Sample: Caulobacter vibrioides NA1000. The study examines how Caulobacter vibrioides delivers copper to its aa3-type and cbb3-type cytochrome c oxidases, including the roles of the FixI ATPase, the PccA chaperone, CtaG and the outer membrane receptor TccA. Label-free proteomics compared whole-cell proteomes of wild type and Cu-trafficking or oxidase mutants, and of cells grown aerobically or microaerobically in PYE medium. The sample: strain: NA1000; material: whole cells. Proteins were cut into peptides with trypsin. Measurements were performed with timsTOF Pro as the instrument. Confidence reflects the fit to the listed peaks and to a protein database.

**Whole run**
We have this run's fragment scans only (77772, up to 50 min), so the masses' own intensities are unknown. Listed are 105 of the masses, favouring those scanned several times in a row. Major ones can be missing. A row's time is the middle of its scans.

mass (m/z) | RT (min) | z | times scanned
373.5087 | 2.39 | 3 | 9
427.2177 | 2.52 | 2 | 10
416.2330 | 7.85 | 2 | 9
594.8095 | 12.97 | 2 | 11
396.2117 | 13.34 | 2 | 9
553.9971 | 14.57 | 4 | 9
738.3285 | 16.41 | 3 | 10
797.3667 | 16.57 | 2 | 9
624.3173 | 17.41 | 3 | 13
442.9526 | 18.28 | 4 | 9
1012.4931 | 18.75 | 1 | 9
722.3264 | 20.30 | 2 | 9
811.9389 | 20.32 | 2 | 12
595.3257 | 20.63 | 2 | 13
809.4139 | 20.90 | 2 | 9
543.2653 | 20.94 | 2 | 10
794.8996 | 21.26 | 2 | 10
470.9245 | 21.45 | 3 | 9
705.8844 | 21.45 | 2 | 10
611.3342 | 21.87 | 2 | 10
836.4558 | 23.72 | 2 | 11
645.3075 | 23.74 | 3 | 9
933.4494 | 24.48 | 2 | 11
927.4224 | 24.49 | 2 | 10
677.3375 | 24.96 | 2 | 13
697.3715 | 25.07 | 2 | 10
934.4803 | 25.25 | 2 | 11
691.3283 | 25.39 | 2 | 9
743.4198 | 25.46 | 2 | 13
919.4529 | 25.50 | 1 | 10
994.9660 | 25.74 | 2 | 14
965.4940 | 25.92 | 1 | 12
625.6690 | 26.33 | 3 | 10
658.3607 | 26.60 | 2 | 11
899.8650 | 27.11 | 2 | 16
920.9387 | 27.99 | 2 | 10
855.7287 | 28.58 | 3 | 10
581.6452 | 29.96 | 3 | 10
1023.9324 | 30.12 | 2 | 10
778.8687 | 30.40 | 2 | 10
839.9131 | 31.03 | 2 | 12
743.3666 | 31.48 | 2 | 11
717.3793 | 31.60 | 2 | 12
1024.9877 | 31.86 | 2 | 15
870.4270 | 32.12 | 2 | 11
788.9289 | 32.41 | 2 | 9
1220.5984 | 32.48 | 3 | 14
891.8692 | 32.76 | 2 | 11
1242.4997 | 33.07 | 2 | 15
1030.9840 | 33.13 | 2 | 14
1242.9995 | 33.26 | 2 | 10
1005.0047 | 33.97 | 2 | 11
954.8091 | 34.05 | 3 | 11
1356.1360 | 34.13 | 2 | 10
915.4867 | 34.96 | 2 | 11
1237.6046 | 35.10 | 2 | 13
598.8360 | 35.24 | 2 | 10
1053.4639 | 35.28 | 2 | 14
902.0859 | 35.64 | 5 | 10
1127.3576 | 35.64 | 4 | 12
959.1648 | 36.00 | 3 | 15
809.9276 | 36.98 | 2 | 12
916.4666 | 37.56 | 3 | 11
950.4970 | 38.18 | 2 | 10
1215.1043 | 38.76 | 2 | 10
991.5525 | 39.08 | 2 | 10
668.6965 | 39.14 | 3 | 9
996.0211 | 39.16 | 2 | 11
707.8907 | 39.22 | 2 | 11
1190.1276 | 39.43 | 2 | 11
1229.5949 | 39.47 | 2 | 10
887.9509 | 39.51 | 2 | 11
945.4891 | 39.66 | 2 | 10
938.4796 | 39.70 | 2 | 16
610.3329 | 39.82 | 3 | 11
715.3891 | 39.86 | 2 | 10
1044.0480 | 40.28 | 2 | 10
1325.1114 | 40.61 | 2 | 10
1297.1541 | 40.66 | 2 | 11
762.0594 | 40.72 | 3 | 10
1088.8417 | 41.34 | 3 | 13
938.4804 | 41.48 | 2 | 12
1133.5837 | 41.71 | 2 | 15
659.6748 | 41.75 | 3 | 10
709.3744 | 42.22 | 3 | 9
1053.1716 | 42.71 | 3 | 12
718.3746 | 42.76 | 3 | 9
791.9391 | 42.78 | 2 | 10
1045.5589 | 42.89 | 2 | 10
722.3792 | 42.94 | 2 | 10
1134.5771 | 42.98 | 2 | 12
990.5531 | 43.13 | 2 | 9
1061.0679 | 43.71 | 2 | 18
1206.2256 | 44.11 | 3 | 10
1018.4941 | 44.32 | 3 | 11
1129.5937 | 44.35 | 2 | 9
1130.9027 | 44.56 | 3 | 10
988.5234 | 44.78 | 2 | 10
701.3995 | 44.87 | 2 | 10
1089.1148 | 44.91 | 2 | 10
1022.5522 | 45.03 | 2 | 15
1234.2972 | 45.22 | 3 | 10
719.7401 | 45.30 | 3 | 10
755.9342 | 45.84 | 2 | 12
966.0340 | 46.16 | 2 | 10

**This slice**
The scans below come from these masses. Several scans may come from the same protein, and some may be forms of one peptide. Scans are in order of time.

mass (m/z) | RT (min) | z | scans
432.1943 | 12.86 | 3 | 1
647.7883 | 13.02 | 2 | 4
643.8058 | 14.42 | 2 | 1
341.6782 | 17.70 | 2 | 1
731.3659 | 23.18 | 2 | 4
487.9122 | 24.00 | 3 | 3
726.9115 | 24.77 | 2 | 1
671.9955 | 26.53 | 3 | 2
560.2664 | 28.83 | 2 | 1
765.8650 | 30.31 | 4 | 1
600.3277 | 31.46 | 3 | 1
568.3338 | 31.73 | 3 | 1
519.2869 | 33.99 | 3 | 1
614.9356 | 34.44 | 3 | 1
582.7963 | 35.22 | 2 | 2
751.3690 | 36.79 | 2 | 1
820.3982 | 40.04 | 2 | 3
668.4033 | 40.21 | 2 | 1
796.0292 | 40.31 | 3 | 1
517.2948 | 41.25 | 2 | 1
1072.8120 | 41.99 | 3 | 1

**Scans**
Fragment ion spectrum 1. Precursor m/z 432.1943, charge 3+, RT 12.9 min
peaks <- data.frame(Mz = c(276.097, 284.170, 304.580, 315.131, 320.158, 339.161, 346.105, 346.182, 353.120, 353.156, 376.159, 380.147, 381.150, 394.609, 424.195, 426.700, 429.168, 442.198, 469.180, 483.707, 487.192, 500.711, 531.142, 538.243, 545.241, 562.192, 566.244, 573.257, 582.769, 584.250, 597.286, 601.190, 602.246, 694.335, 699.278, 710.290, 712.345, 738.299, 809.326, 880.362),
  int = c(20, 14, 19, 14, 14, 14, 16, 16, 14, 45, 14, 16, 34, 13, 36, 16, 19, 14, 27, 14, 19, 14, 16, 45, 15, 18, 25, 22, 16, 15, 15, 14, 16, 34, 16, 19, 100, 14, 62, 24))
Matched peaks: 284.170 [y_2] | 712.345 [y_6] | 597.286 [y_5-H2O] | 694.335 [y_6-H2O] | 538.243 [y_10-NH3^2+] | 573.257 [y_11-H2O^2+] | 315.131 [internal-AGAD] | 381.150 [internal-GADH]
Plausible peptides:
1) MAGADHPMEAHK (possible)
From: Enoyl-CoA hydratase (CCNA_00996, A0A0H3C8D1), if the peptide is right

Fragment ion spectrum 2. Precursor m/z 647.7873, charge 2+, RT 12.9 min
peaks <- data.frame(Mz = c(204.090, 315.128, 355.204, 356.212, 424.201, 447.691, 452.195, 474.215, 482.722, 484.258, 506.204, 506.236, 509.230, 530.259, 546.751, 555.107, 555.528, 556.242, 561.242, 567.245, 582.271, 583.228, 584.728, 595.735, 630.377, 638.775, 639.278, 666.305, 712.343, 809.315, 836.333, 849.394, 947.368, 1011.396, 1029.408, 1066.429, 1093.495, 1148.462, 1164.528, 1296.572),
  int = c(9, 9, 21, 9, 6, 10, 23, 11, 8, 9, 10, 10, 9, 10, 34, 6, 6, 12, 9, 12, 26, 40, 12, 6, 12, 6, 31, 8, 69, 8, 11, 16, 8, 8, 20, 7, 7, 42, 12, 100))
Matched peaks: 355.204 [y_3] | 484.258 [y_4] | 712.343 [y_6] | 849.394 [y_7] | 482.722 [y_8^2+] | 546.751 [y_10^2+] | 582.271 [y_11^2+] | 583.228 [b_6] | 1011.396 [b_10] | 506.204 [b_10^2+] | 1148.462 [b_11] | 474.215 [y_8-NH3^2+] | 509.230 [y_9-H2O^2+] | 638.775 [prec-H2O^2+] | 639.278 [prec-NH3^2+] | 315.128 [internal-AGAD]
Plausible peptides:
1) MAGADHPMEAHK (confident)
From: Enoyl-CoA hydratase (CCNA_00996, A0A0H3C8D1)

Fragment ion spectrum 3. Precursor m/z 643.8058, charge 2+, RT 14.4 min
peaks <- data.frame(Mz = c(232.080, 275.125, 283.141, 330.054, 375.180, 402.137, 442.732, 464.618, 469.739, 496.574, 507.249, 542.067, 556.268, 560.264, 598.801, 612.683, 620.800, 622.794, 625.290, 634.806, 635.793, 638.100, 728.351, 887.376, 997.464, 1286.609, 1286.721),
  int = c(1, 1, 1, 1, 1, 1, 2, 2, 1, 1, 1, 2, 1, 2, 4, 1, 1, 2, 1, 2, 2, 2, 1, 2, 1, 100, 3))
Matched peaks: 560.264 [y_4] | 728.351 [y_6] | 442.732 [y_7^2+] | 507.249 [y_8^2+] | 887.376 [b_7] | 634.806 [prec-H2O^2+] | 1286.609 [prec]
Plausible peptides:
1) IC[Carbamidomethyl]ERPAC[Carbamidomethyl]PQR (probable)
From: MerR-family transcriptional regulator (CCNA_01840, A0A0H3C8X6)

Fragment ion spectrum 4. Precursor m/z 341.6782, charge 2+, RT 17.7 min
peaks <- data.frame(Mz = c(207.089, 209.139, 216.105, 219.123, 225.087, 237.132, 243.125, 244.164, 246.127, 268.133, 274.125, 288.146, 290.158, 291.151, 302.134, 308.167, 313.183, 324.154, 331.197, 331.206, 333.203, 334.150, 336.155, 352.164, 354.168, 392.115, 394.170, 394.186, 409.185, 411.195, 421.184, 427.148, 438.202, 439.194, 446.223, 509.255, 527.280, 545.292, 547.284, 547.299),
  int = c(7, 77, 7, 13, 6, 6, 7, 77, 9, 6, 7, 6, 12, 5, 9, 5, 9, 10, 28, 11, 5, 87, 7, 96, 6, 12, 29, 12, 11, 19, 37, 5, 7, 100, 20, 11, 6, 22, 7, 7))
Matched peaks: 244.164 [y_2] | 439.194 [b_5] | 421.184 [b_5-H2O]
Plausible peptides:
1) [Gln->pyro-Glu]-QQAAGPK (possible)
From: Beta-lactamase, type II (CCNA_02223, A0A0H3C8I8), if the peptide is right

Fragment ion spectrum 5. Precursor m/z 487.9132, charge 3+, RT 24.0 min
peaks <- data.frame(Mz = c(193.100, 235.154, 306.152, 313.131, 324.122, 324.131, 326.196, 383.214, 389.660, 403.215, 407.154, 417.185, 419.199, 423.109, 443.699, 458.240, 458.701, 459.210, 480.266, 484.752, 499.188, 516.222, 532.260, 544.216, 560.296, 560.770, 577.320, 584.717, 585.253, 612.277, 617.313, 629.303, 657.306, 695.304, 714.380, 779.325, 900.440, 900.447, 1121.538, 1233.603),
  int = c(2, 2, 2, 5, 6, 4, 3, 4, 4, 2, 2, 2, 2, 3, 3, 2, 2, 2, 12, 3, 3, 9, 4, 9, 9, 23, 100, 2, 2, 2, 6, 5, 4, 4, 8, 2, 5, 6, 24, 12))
Matched peaks: 383.214 [y_3] | 480.266 [y_4] | 577.320 [y_5] | 714.380 [y_6] | 900.440 [y_8] | 532.260 [y_9^2+] | 560.770 [y_10^2+] | 1233.603 [y_11] | 617.313 [y_11^2+] | 560.296 [y_5-NH3] | 324.131 [internal-GEH] | 407.154 [internal-GYGE]
Plausible peptides:
1) DLIGYGEHPPHAR (confident)
From: Chitooligosaccharide deacetylase (CCNA_02688, A0A0H3CB99)

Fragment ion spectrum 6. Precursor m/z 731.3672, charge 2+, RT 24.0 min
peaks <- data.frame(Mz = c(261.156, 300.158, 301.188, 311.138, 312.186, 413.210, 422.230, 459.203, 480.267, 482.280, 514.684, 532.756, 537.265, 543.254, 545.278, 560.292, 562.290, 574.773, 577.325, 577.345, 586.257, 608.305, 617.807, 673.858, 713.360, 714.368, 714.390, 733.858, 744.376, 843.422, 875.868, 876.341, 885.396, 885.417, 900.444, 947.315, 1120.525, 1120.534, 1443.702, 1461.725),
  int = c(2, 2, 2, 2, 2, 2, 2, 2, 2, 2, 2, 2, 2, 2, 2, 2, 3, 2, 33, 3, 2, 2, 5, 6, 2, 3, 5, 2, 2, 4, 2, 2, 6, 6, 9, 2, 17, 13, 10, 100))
Same neutral mass as scan 5, at another charge and at about the same time. Recurring here: scan 5's y_4, y_5, y_6 and y_8.
Matched peaks: 480.267 [y_4] | 577.325 [y_5] | 714.390 [y_6] | 843.422 [y_7] | 900.444 [y_8] | 1120.525 [y_10] | 673.858 [y_12^2+] | 562.290 [b_5] | 885.417 [b_8] | 560.292 [y_5-NH3] | 413.210 [y_7-H2O^2+] | 608.305 [y_11-H2O^2+] | 1461.725 [prec]
Plausible peptides:
1) DLIGYGEHPPHAR (confident)
From: Chitooligosaccharide deacetylase (CCNA_02688, A0A0H3CB99)

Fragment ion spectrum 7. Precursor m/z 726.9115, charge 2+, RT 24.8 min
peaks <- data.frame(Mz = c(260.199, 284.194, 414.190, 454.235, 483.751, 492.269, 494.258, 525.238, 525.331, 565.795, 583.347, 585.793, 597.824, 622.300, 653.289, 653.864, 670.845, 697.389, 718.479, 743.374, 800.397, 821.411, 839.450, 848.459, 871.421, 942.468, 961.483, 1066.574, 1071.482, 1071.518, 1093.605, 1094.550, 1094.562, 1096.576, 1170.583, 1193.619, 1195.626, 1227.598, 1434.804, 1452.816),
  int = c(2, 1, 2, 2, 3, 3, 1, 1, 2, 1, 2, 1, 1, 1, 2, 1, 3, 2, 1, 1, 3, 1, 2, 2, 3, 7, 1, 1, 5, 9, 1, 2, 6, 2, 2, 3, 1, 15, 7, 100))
Matched peaks: 260.199 [y_2] | 483.751 [b_10^2+] | 1094.562 [b_11] | 1193.619 [b_12] | 653.864 [b_13^2+] | 821.411 [b_8-NH3] | 1066.574 [a_11] | 1452.816 [prec]
Plausible peptides:
1) RPAVTPTDGAQVLK (probable)
From: histidine kinase (CCNA_02409, A0A0H3C903)
Looks chimeric with: LIGVEAAGHGVSTDK [z=2] - 583.347 [b_6] | 743.374 [y_7] | 800.397 [y_8] | 942.468 [y_10] | 1170.583 [y_12] | 1227.598 [y_13]

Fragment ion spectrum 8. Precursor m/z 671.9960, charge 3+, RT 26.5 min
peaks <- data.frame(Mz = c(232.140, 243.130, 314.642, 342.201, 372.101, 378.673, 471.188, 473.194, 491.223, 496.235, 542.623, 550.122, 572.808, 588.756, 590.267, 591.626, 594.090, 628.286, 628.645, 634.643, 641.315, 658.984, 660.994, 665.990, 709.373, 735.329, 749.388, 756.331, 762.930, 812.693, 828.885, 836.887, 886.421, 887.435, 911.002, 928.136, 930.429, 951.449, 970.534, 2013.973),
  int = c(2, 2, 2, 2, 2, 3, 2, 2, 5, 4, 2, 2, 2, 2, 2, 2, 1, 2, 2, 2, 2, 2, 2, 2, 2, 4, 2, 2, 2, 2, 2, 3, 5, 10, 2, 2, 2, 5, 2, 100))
Matched peaks: 232.140 [y_2] | 491.223 [y_5] | 628.286 [y_6] | 314.642 [y_6^2+] | 756.331 [y_7] | 378.673 [y_7^2+] | 588.756 [y_11^2+] | 836.887 [y_16^2+] | 886.421 [y_17^2+] | 243.130 [b_2] | 342.201 [b_3] | 735.329 [y_14-NH3^2+] | 665.990 [prec-H2O^3+] | 2013.973 [prec]
Plausible peptides:
1) LEVSVRPGEGFSQHGSDGR (probable)
From: Vacuolar membrane protease (CCNA_03445, A0A0H3CEY6)

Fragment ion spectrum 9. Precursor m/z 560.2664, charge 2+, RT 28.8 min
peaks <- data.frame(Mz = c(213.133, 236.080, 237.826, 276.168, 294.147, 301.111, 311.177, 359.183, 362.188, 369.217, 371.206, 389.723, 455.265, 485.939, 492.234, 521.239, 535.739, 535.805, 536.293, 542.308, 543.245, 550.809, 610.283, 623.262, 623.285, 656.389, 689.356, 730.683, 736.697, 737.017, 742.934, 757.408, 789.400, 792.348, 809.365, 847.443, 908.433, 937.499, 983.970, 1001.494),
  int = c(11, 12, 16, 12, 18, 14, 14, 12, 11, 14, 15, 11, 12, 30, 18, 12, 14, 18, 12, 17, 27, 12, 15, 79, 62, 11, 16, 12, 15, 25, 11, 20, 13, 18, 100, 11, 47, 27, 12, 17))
Matched peaks: 276.168 [y_2] | 623.285 [y_5] | 809.365 [y_6] | 908.433 [y_7] | 311.177 [b_3] | 294.147 [b_3-NH3] | 610.283 [b_5-H2O]
Plausible peptides:
1) NPVWMSETR (confident)
From: Vacuolar membrane protease (CCNA_03445, A0A0H3CEY6)

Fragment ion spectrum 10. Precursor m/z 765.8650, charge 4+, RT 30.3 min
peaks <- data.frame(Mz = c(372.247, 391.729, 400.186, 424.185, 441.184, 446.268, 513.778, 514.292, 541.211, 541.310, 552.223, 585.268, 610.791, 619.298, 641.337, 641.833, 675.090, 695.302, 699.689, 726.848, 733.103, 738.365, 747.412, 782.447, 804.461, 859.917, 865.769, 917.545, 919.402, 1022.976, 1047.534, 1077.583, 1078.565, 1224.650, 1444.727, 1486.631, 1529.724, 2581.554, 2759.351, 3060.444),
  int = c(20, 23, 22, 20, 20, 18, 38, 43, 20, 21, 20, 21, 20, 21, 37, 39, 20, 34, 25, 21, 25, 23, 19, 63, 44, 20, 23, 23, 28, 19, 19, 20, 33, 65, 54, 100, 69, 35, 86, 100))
Matched peaks: 782.447 [y_7] | 391.729 [y_7^2+] | 513.778 [y_9^2+] | 1224.650 [y_11] | 641.337 [y_12^2+] | 1444.727 [y_13] | 1047.534 [y_19^2+] | 2759.351 [y_26] | 695.302 [b_14^2+] | 1486.631 [b_15-NH3] | 3060.444 [prec] | 400.186 [internal-IGDN] | 641.833 [y_12^2+ 13C]
Plausible peptides:
1) DDAPAMTAGHHIGDNIYGPTPM[Oxidation]PAVKPDR (probable)
From: Beta-lactamase, type II (CCNA_02223, A0A0H3C8I8)

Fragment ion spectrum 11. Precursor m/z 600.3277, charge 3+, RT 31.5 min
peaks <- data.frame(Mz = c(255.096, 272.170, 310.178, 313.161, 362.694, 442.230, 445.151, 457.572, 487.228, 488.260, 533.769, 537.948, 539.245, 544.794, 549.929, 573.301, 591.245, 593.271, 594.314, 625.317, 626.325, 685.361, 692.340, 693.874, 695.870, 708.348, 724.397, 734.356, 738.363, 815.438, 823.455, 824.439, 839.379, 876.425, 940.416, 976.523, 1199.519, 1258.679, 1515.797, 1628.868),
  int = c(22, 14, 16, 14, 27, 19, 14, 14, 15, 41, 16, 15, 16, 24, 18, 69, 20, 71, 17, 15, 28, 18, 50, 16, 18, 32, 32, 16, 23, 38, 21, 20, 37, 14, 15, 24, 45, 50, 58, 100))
Matched peaks: 488.260 [y_5] | 625.317 [y_6] | 313.161 [y_6^2+] | 724.397 [y_7] | 362.694 [y_7^2+] | 823.455 [y_8] | 544.794 [y_10^2+] | 573.301 [y_11^2+] | 1258.679 [y_12] | 693.874 [y_13^2+] | 1515.797 [y_14] | 1628.868 [y_15] | 976.523 [b_9] | 685.361 [y_13-NH3^2+]
Plausible peptides:
1) AVLEQLGHQVVHAANGR (confident)
From: histidine kinase (CCNA_02409, A0A0H3C903)

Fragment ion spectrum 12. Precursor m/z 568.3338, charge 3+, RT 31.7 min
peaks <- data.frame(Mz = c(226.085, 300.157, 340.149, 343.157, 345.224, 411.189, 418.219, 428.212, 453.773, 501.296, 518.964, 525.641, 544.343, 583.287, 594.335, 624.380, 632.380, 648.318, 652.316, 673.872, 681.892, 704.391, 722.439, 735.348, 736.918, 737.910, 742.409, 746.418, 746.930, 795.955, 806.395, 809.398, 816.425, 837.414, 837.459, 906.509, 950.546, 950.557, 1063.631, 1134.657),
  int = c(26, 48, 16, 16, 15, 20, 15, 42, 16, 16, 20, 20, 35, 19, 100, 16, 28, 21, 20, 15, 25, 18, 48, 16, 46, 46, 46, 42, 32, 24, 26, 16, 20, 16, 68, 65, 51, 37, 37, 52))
Matched peaks: 594.335 [y_6] | 722.439 [y_7] | 837.459 [y_8] | 950.546 [y_9] | 1063.631 [y_10] | 1134.657 [y_11] | 624.380 [y_12^2+] | 681.892 [y_13^2+] | 736.918 [y_14-H2O^2+] | 300.157 [internal-DLA] | 428.212 [internal-QDLA]
Plausible peptides:
1) LVQDLALLDKPHAAAK (confident)
From: histidine kinase (CCNA_02409, A0A0H3C903)

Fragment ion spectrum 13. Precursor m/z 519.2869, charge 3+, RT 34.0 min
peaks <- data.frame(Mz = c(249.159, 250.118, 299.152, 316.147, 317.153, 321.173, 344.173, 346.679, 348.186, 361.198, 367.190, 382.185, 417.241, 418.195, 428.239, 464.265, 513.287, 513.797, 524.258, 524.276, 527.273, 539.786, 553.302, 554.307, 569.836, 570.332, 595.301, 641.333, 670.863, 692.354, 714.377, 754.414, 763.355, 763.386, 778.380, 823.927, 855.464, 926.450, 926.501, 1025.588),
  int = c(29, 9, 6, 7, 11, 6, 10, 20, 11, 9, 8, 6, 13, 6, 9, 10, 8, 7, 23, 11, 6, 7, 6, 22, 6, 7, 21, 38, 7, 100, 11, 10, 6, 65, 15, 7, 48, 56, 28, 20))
Matched peaks: 417.241 [y_3] | 554.307 [y_4] | 641.333 [y_5] | 321.173 [y_5^2+] | 754.414 [y_6] | 855.464 [y_7] | 428.239 [y_7^2+] | 926.501 [y_8] | 1025.588 [y_9] | 513.287 [y_9^2+] | 569.836 [y_10^2+] | 670.863 [y_12^2+] | 418.195 [b_4]
Plausible peptides:
1) SKSDIVATLSHEIR (confident)
From: histidine kinase (CCNA_02409, A0A0H3C903)
Looks chimeric with: IYAPAYWR [z=2] - 361.198 [y_2] | 524.258 [y_3] | 595.301 [y_4] | 692.354 [y_5] | 763.386 [y_6] | 926.450 [y_7]

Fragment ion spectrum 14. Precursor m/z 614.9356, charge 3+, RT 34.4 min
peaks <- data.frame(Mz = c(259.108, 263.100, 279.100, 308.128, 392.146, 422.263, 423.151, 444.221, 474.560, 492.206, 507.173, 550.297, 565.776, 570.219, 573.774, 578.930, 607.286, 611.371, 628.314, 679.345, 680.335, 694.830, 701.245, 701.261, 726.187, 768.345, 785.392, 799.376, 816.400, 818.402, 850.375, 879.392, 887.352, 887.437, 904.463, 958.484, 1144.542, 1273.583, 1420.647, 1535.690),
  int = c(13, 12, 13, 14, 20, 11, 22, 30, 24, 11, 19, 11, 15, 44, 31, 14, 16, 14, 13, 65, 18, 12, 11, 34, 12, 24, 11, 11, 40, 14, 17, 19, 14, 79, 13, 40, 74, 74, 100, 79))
Matched peaks: 550.297 [y_4] | 679.345 [y_5] | 816.400 [y_6] | 887.437 [y_7] | 444.221 [y_7^2+] | 958.484 [y_8] | 1144.542 [y_10] | 1273.583 [y_11] | 1420.647 [y_12] | 1535.690 [y_13] | 768.345 [y_13^2+] | 308.128 [b_3] | 423.151 [b_4] | 570.219 [b_5] | 799.376 [y_6-NH3] | 279.100 [internal-YD] | 392.146 [internal-DFE] | 507.173 [internal-DFED]
Plausible peptides:
1) SGYDFEDAAAHEEFVR (confident)
From: Cold shock protein cspD (cspD, A0A0H3C7D5)

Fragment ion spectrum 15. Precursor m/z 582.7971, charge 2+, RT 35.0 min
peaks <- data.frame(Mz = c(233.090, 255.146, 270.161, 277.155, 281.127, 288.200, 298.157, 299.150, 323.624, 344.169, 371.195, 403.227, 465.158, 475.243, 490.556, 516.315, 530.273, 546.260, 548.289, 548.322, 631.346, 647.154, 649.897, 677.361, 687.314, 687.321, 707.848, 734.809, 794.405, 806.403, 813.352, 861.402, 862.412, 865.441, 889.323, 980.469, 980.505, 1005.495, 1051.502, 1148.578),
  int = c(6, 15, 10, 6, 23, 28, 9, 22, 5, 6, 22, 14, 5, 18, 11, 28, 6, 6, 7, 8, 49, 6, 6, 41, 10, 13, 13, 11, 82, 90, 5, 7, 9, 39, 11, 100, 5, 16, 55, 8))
Matched peaks: 288.200 [y_2] | 403.227 [y_3] | 516.315 [y_4] | 631.346 [y_5] | 794.405 [y_6] | 865.441 [y_7] | 980.469 [y_8] | 1051.502 [y_9] | 371.195 [b_4]
Plausible peptides:
1) LADAYDLDLR (confident)
From: MerR-family transcriptional regulator (CCNA_01840, A0A0H3C8X6)

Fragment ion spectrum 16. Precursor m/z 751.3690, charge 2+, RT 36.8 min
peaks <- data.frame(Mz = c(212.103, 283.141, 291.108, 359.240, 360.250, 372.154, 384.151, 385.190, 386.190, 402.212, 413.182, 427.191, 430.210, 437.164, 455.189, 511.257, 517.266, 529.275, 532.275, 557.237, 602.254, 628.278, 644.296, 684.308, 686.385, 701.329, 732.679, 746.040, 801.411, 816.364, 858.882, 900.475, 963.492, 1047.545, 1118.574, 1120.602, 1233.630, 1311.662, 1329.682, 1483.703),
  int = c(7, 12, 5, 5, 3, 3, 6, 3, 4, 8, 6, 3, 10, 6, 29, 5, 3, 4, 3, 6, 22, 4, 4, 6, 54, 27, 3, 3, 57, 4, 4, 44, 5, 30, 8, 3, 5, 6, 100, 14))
Matched peaks: 359.240 [y_3] | 686.385 [y_6] | 801.411 [y_7] | 900.475 [y_8] | 1047.545 [y_9] | 1118.574 [y_10] | 1329.682 [y_12] | 384.151 [b_4] | 455.189 [b_5] | 602.254 [b_6] | 701.329 [b_7] | 816.364 [b_8] | 1311.662 [y_12-H2O] | 684.308 [b_7-NH3] | 427.191 [a_5] | 212.103 [internal-PN] | 283.141 [internal-PNA] | 430.210 [internal-PNAF] | 529.275 [internal-PNAFV]
Plausible peptides:
1) GDPNAFVDPTELAR (confident)
From: Beta-lactamase, type II (CCNA_02223, A0A0H3C8I8)

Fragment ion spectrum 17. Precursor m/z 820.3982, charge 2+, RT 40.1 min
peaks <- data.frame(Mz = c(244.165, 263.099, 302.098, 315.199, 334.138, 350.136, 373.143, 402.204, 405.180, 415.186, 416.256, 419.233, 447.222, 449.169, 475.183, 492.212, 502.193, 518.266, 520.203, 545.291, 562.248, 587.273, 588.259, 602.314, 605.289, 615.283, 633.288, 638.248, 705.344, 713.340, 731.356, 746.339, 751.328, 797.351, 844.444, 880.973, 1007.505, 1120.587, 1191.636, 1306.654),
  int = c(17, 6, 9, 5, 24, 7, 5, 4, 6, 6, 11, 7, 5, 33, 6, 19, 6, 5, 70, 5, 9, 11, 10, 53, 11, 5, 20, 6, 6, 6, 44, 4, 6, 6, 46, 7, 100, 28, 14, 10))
Matched peaks: 244.165 [y_2] | 315.199 [y_3] | 416.256 [y_4] | 545.291 [y_5] | 602.314 [y_6] | 731.356 [y_7] | 844.444 [y_8] | 1007.505 [y_9] | 1120.587 [y_10] | 1191.636 [y_11] | 1306.654 [y_12] | 334.138 [b_3] | 449.169 [b_4] | 520.203 [b_5] | 633.288 [b_6] | 713.340 [y_7-H2O] | 502.193 [b_5-H2O] | 615.283 [b_6-H2O] | 492.212 [a_5] | 605.289 [a_6] | 405.180 [internal-AFDA] | 447.222 [internal-FDAL]
Plausible peptides:
1) DAFDALYLEGETAPK (confident)
From: Chitooligosaccharide deacetylase (CCNA_02688, A0A0H3CB99)

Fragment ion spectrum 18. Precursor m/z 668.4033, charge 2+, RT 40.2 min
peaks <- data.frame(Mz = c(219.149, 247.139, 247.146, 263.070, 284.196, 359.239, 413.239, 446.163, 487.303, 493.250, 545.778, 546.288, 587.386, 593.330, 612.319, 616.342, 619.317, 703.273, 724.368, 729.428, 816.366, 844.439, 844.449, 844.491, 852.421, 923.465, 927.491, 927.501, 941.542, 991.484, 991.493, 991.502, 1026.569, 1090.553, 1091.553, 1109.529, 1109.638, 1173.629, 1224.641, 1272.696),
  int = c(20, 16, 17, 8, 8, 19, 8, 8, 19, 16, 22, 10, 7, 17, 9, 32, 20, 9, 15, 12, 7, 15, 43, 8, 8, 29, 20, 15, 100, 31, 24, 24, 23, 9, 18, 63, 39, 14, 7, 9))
Matched peaks: 587.386 [y_5] | 844.491 [y_8] | 941.542 [y_9] | 1109.638 [y_11]
Plausible peptides:
1) LIPAPGAELVSLR (probable)
From: Vacuolar membrane protease (CCNA_03445, A0A0H3CEY6)
Looks chimeric with: LIGEAQMGELFK [z=2] - 284.196 [b_3] | 413.239 [b_4] | 593.330 [y_5] | 724.368 [y_6] | 923.465 [y_8] | 1109.529 [y_10]

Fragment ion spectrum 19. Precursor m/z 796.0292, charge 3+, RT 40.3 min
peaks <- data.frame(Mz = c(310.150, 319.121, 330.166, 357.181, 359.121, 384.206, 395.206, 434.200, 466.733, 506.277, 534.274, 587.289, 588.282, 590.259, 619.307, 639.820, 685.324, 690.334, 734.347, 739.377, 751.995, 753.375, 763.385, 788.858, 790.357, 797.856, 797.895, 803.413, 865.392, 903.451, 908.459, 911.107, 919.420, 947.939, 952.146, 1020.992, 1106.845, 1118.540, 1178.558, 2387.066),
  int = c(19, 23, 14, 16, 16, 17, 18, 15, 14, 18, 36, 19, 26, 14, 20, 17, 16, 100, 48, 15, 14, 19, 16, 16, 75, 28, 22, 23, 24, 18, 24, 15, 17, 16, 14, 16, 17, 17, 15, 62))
Matched peaks: 395.206 [y_3] | 619.307 [y_5] | 310.150 [y_5^2+] | 690.334 [y_6] | 803.413 [y_7] | 466.733 [y_8^2+] | 1118.540 [y_9] | 588.282 [y_10^2+] | 534.274 [b_5] | 734.347 [b_7] | 865.392 [b_8] | 506.277 [a_5] | 790.357 [prec-NH3^3+]
Plausible peptides:
1) HPEAVEAMMQSGWEIASHGYR (confident)
From: Chitooligosaccharide deacetylase (CCNA_02688, A0A0H3CB99)

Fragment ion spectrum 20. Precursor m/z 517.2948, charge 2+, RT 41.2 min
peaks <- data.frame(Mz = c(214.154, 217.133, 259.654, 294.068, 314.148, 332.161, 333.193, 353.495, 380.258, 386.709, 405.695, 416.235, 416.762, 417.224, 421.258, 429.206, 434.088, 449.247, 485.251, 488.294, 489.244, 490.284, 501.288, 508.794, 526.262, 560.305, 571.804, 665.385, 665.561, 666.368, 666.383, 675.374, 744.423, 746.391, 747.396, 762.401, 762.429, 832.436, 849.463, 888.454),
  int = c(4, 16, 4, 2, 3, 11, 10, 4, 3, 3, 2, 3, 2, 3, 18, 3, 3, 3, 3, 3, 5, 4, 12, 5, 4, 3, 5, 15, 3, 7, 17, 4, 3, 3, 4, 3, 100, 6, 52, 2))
Matched peaks: 421.258 [y_3] | 259.654 [y_4^2+] | 665.385 [y_5] | 333.193 [y_5^2+] | 762.429 [y_6] | 849.463 [y_7] | 501.288 [y_4-NH3] | 832.436 [y_7-NH3] | 416.235 [y_7-H2O^2+] | 332.161 [internal-SPF]
Plausible peptides:
1) ALSPFPFVR (confident)
From: MerR-family transcriptional regulator (CCNA_01840, A0A0H3C8X6)

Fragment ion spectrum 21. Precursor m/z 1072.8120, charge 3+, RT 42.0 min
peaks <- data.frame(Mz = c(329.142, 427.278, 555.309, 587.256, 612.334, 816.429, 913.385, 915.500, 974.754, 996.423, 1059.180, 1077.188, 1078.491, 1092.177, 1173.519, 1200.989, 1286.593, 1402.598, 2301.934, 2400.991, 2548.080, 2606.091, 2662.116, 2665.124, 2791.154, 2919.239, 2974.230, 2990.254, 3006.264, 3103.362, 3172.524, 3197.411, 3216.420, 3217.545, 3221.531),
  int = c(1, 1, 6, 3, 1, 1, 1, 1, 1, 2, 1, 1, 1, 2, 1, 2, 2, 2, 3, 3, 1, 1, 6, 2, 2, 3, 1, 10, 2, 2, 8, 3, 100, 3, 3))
Matched peaks: 913.385 [y_7] | 1173.519 [y_9] | 587.256 [y_9^2+] | 1286.593 [y_10] | 2301.934 [y_19] | 2400.991 [y_20] | 1200.989 [y_20^2+] | 2548.080 [y_21] | 2662.116 [y_23] | 2791.154 [y_24] | 2919.239 [y_25] | 2990.254 [y_26] | 3103.362 [y_27] | 555.309 [b_5] | 612.334 [b_6] | 816.429 [b_8] | 915.500 [b_9] | 3216.420 [prec]
Plausible peptides:
1) LIAQEGGFVYDADSYADDLPYWDDQHGR (probable)
From: Chitooligosaccharide deacetylase (CCNA_02688, A0A0H3CB99)

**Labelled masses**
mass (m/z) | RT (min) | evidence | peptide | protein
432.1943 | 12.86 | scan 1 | MAGADHPMEAHK (uncertain) | Enoyl-CoA hydratase (A0A0H3C8D1), if the peptide is right
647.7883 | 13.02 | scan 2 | MAGADHPMEAHK | Enoyl-CoA hydratase (A0A0H3C8D1)
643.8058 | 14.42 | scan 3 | IC[Carbamidomethyl]ERPAC[Carbamidomethyl]PQR | MerR-family transcriptional regulator (A0A0H3C8X6)
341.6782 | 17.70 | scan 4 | [Gln->pyro-Glu]-QQAAGPK (only a guess) | Beta-lactamase, type II (A0A0H3C8I8), if the peptide is right
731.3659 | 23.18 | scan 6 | DLIGYGEHPPHAR | Chitooligosaccharide deacetylase (A0A0H3CB99)
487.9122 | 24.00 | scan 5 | DLIGYGEHPPHAR | Chitooligosaccharide deacetylase (A0A0H3CB99)
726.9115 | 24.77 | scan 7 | RPAVTPTDGAQVLK | histidine kinase (A0A0H3C903)
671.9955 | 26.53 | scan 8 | LEVSVRPGEGFSQHGSDGR | Vacuolar membrane protease (A0A0H3CEY6)
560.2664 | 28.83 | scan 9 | NPVWMSETR | Vacuolar membrane protease (A0A0H3CEY6)
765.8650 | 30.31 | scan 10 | DDAPAMTAGHHIGDNIYGPTPM[Oxidation]PAVKPDR | Beta-lactamase, type II (A0A0H3C8I8)
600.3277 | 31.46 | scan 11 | AVLEQLGHQVVHAANGR | histidine kinase (A0A0H3C903)
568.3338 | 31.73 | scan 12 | LVQDLALLDKPHAAAK | histidine kinase (A0A0H3C903)
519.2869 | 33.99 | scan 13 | SKSDIVATLSHEIR | histidine kinase (A0A0H3C903)
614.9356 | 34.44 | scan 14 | SGYDFEDAAAHEEFVR | cspD
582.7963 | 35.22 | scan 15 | LADAYDLDLR | MerR-family transcriptional regulator (A0A0H3C8X6)
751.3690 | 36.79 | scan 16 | GDPNAFVDPTELAR | Beta-lactamase, type II (A0A0H3C8I8)
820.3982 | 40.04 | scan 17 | DAFDALYLEGETAPK | Chitooligosaccharide deacetylase (A0A0H3CB99)
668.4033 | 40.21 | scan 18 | LIPAPGAELVSLR | Vacuolar membrane protease (A0A0H3CEY6)
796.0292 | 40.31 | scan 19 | HPEAVEAMMQSGWEIASHGYR | Chitooligosaccharide deacetylase (A0A0H3CB99)
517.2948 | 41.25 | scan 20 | ALSPFPFVR | MerR-family transcriptional regulator (A0A0H3C8X6)
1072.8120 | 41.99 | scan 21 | LIAQEGGFVYDADSYADDLPYWDDQHGR | Chitooligosaccharide deacetylase (A0A0H3CB99)

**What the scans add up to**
- Scans 3, 15 and 20: 3 peptides of MerR-family transcriptional regulator (CCNA_01840, A0A0H3C8X6). These scans cover residues 62-71, 446-455 and 472-480 of its 480 residues.
- Scans 5, 6, 17, 19 and 21: 4 peptides of Chitooligosaccharide deacetylase (CCNA_02688, A0A0H3CB99). These scans cover residues 6-18, 107-127, 173-200 and 234-248 of its 304 residues.
- Scans 7, 11, 12 and 13: 4 peptides of histidine kinase (CCNA_02409, A0A0H3C903). These scans cover residues 6-19, 217-230, 297-312 and 485-501 of its 597 residues.
- Scans 8, 9 and 18: 3 peptides of Vacuolar membrane protease (CCNA_03445, A0A0H3CEY6). These scans cover residues 79-97, 668-676 and 698-710 of its 805 residues.
- Scans 10 and 16: 2 peptides of Beta-lactamase, type II (CCNA_02223, A0A0H3C8I8). These scans cover residues 121-149 and 253-266 of its 289 residues. Scan 4 may belong here too.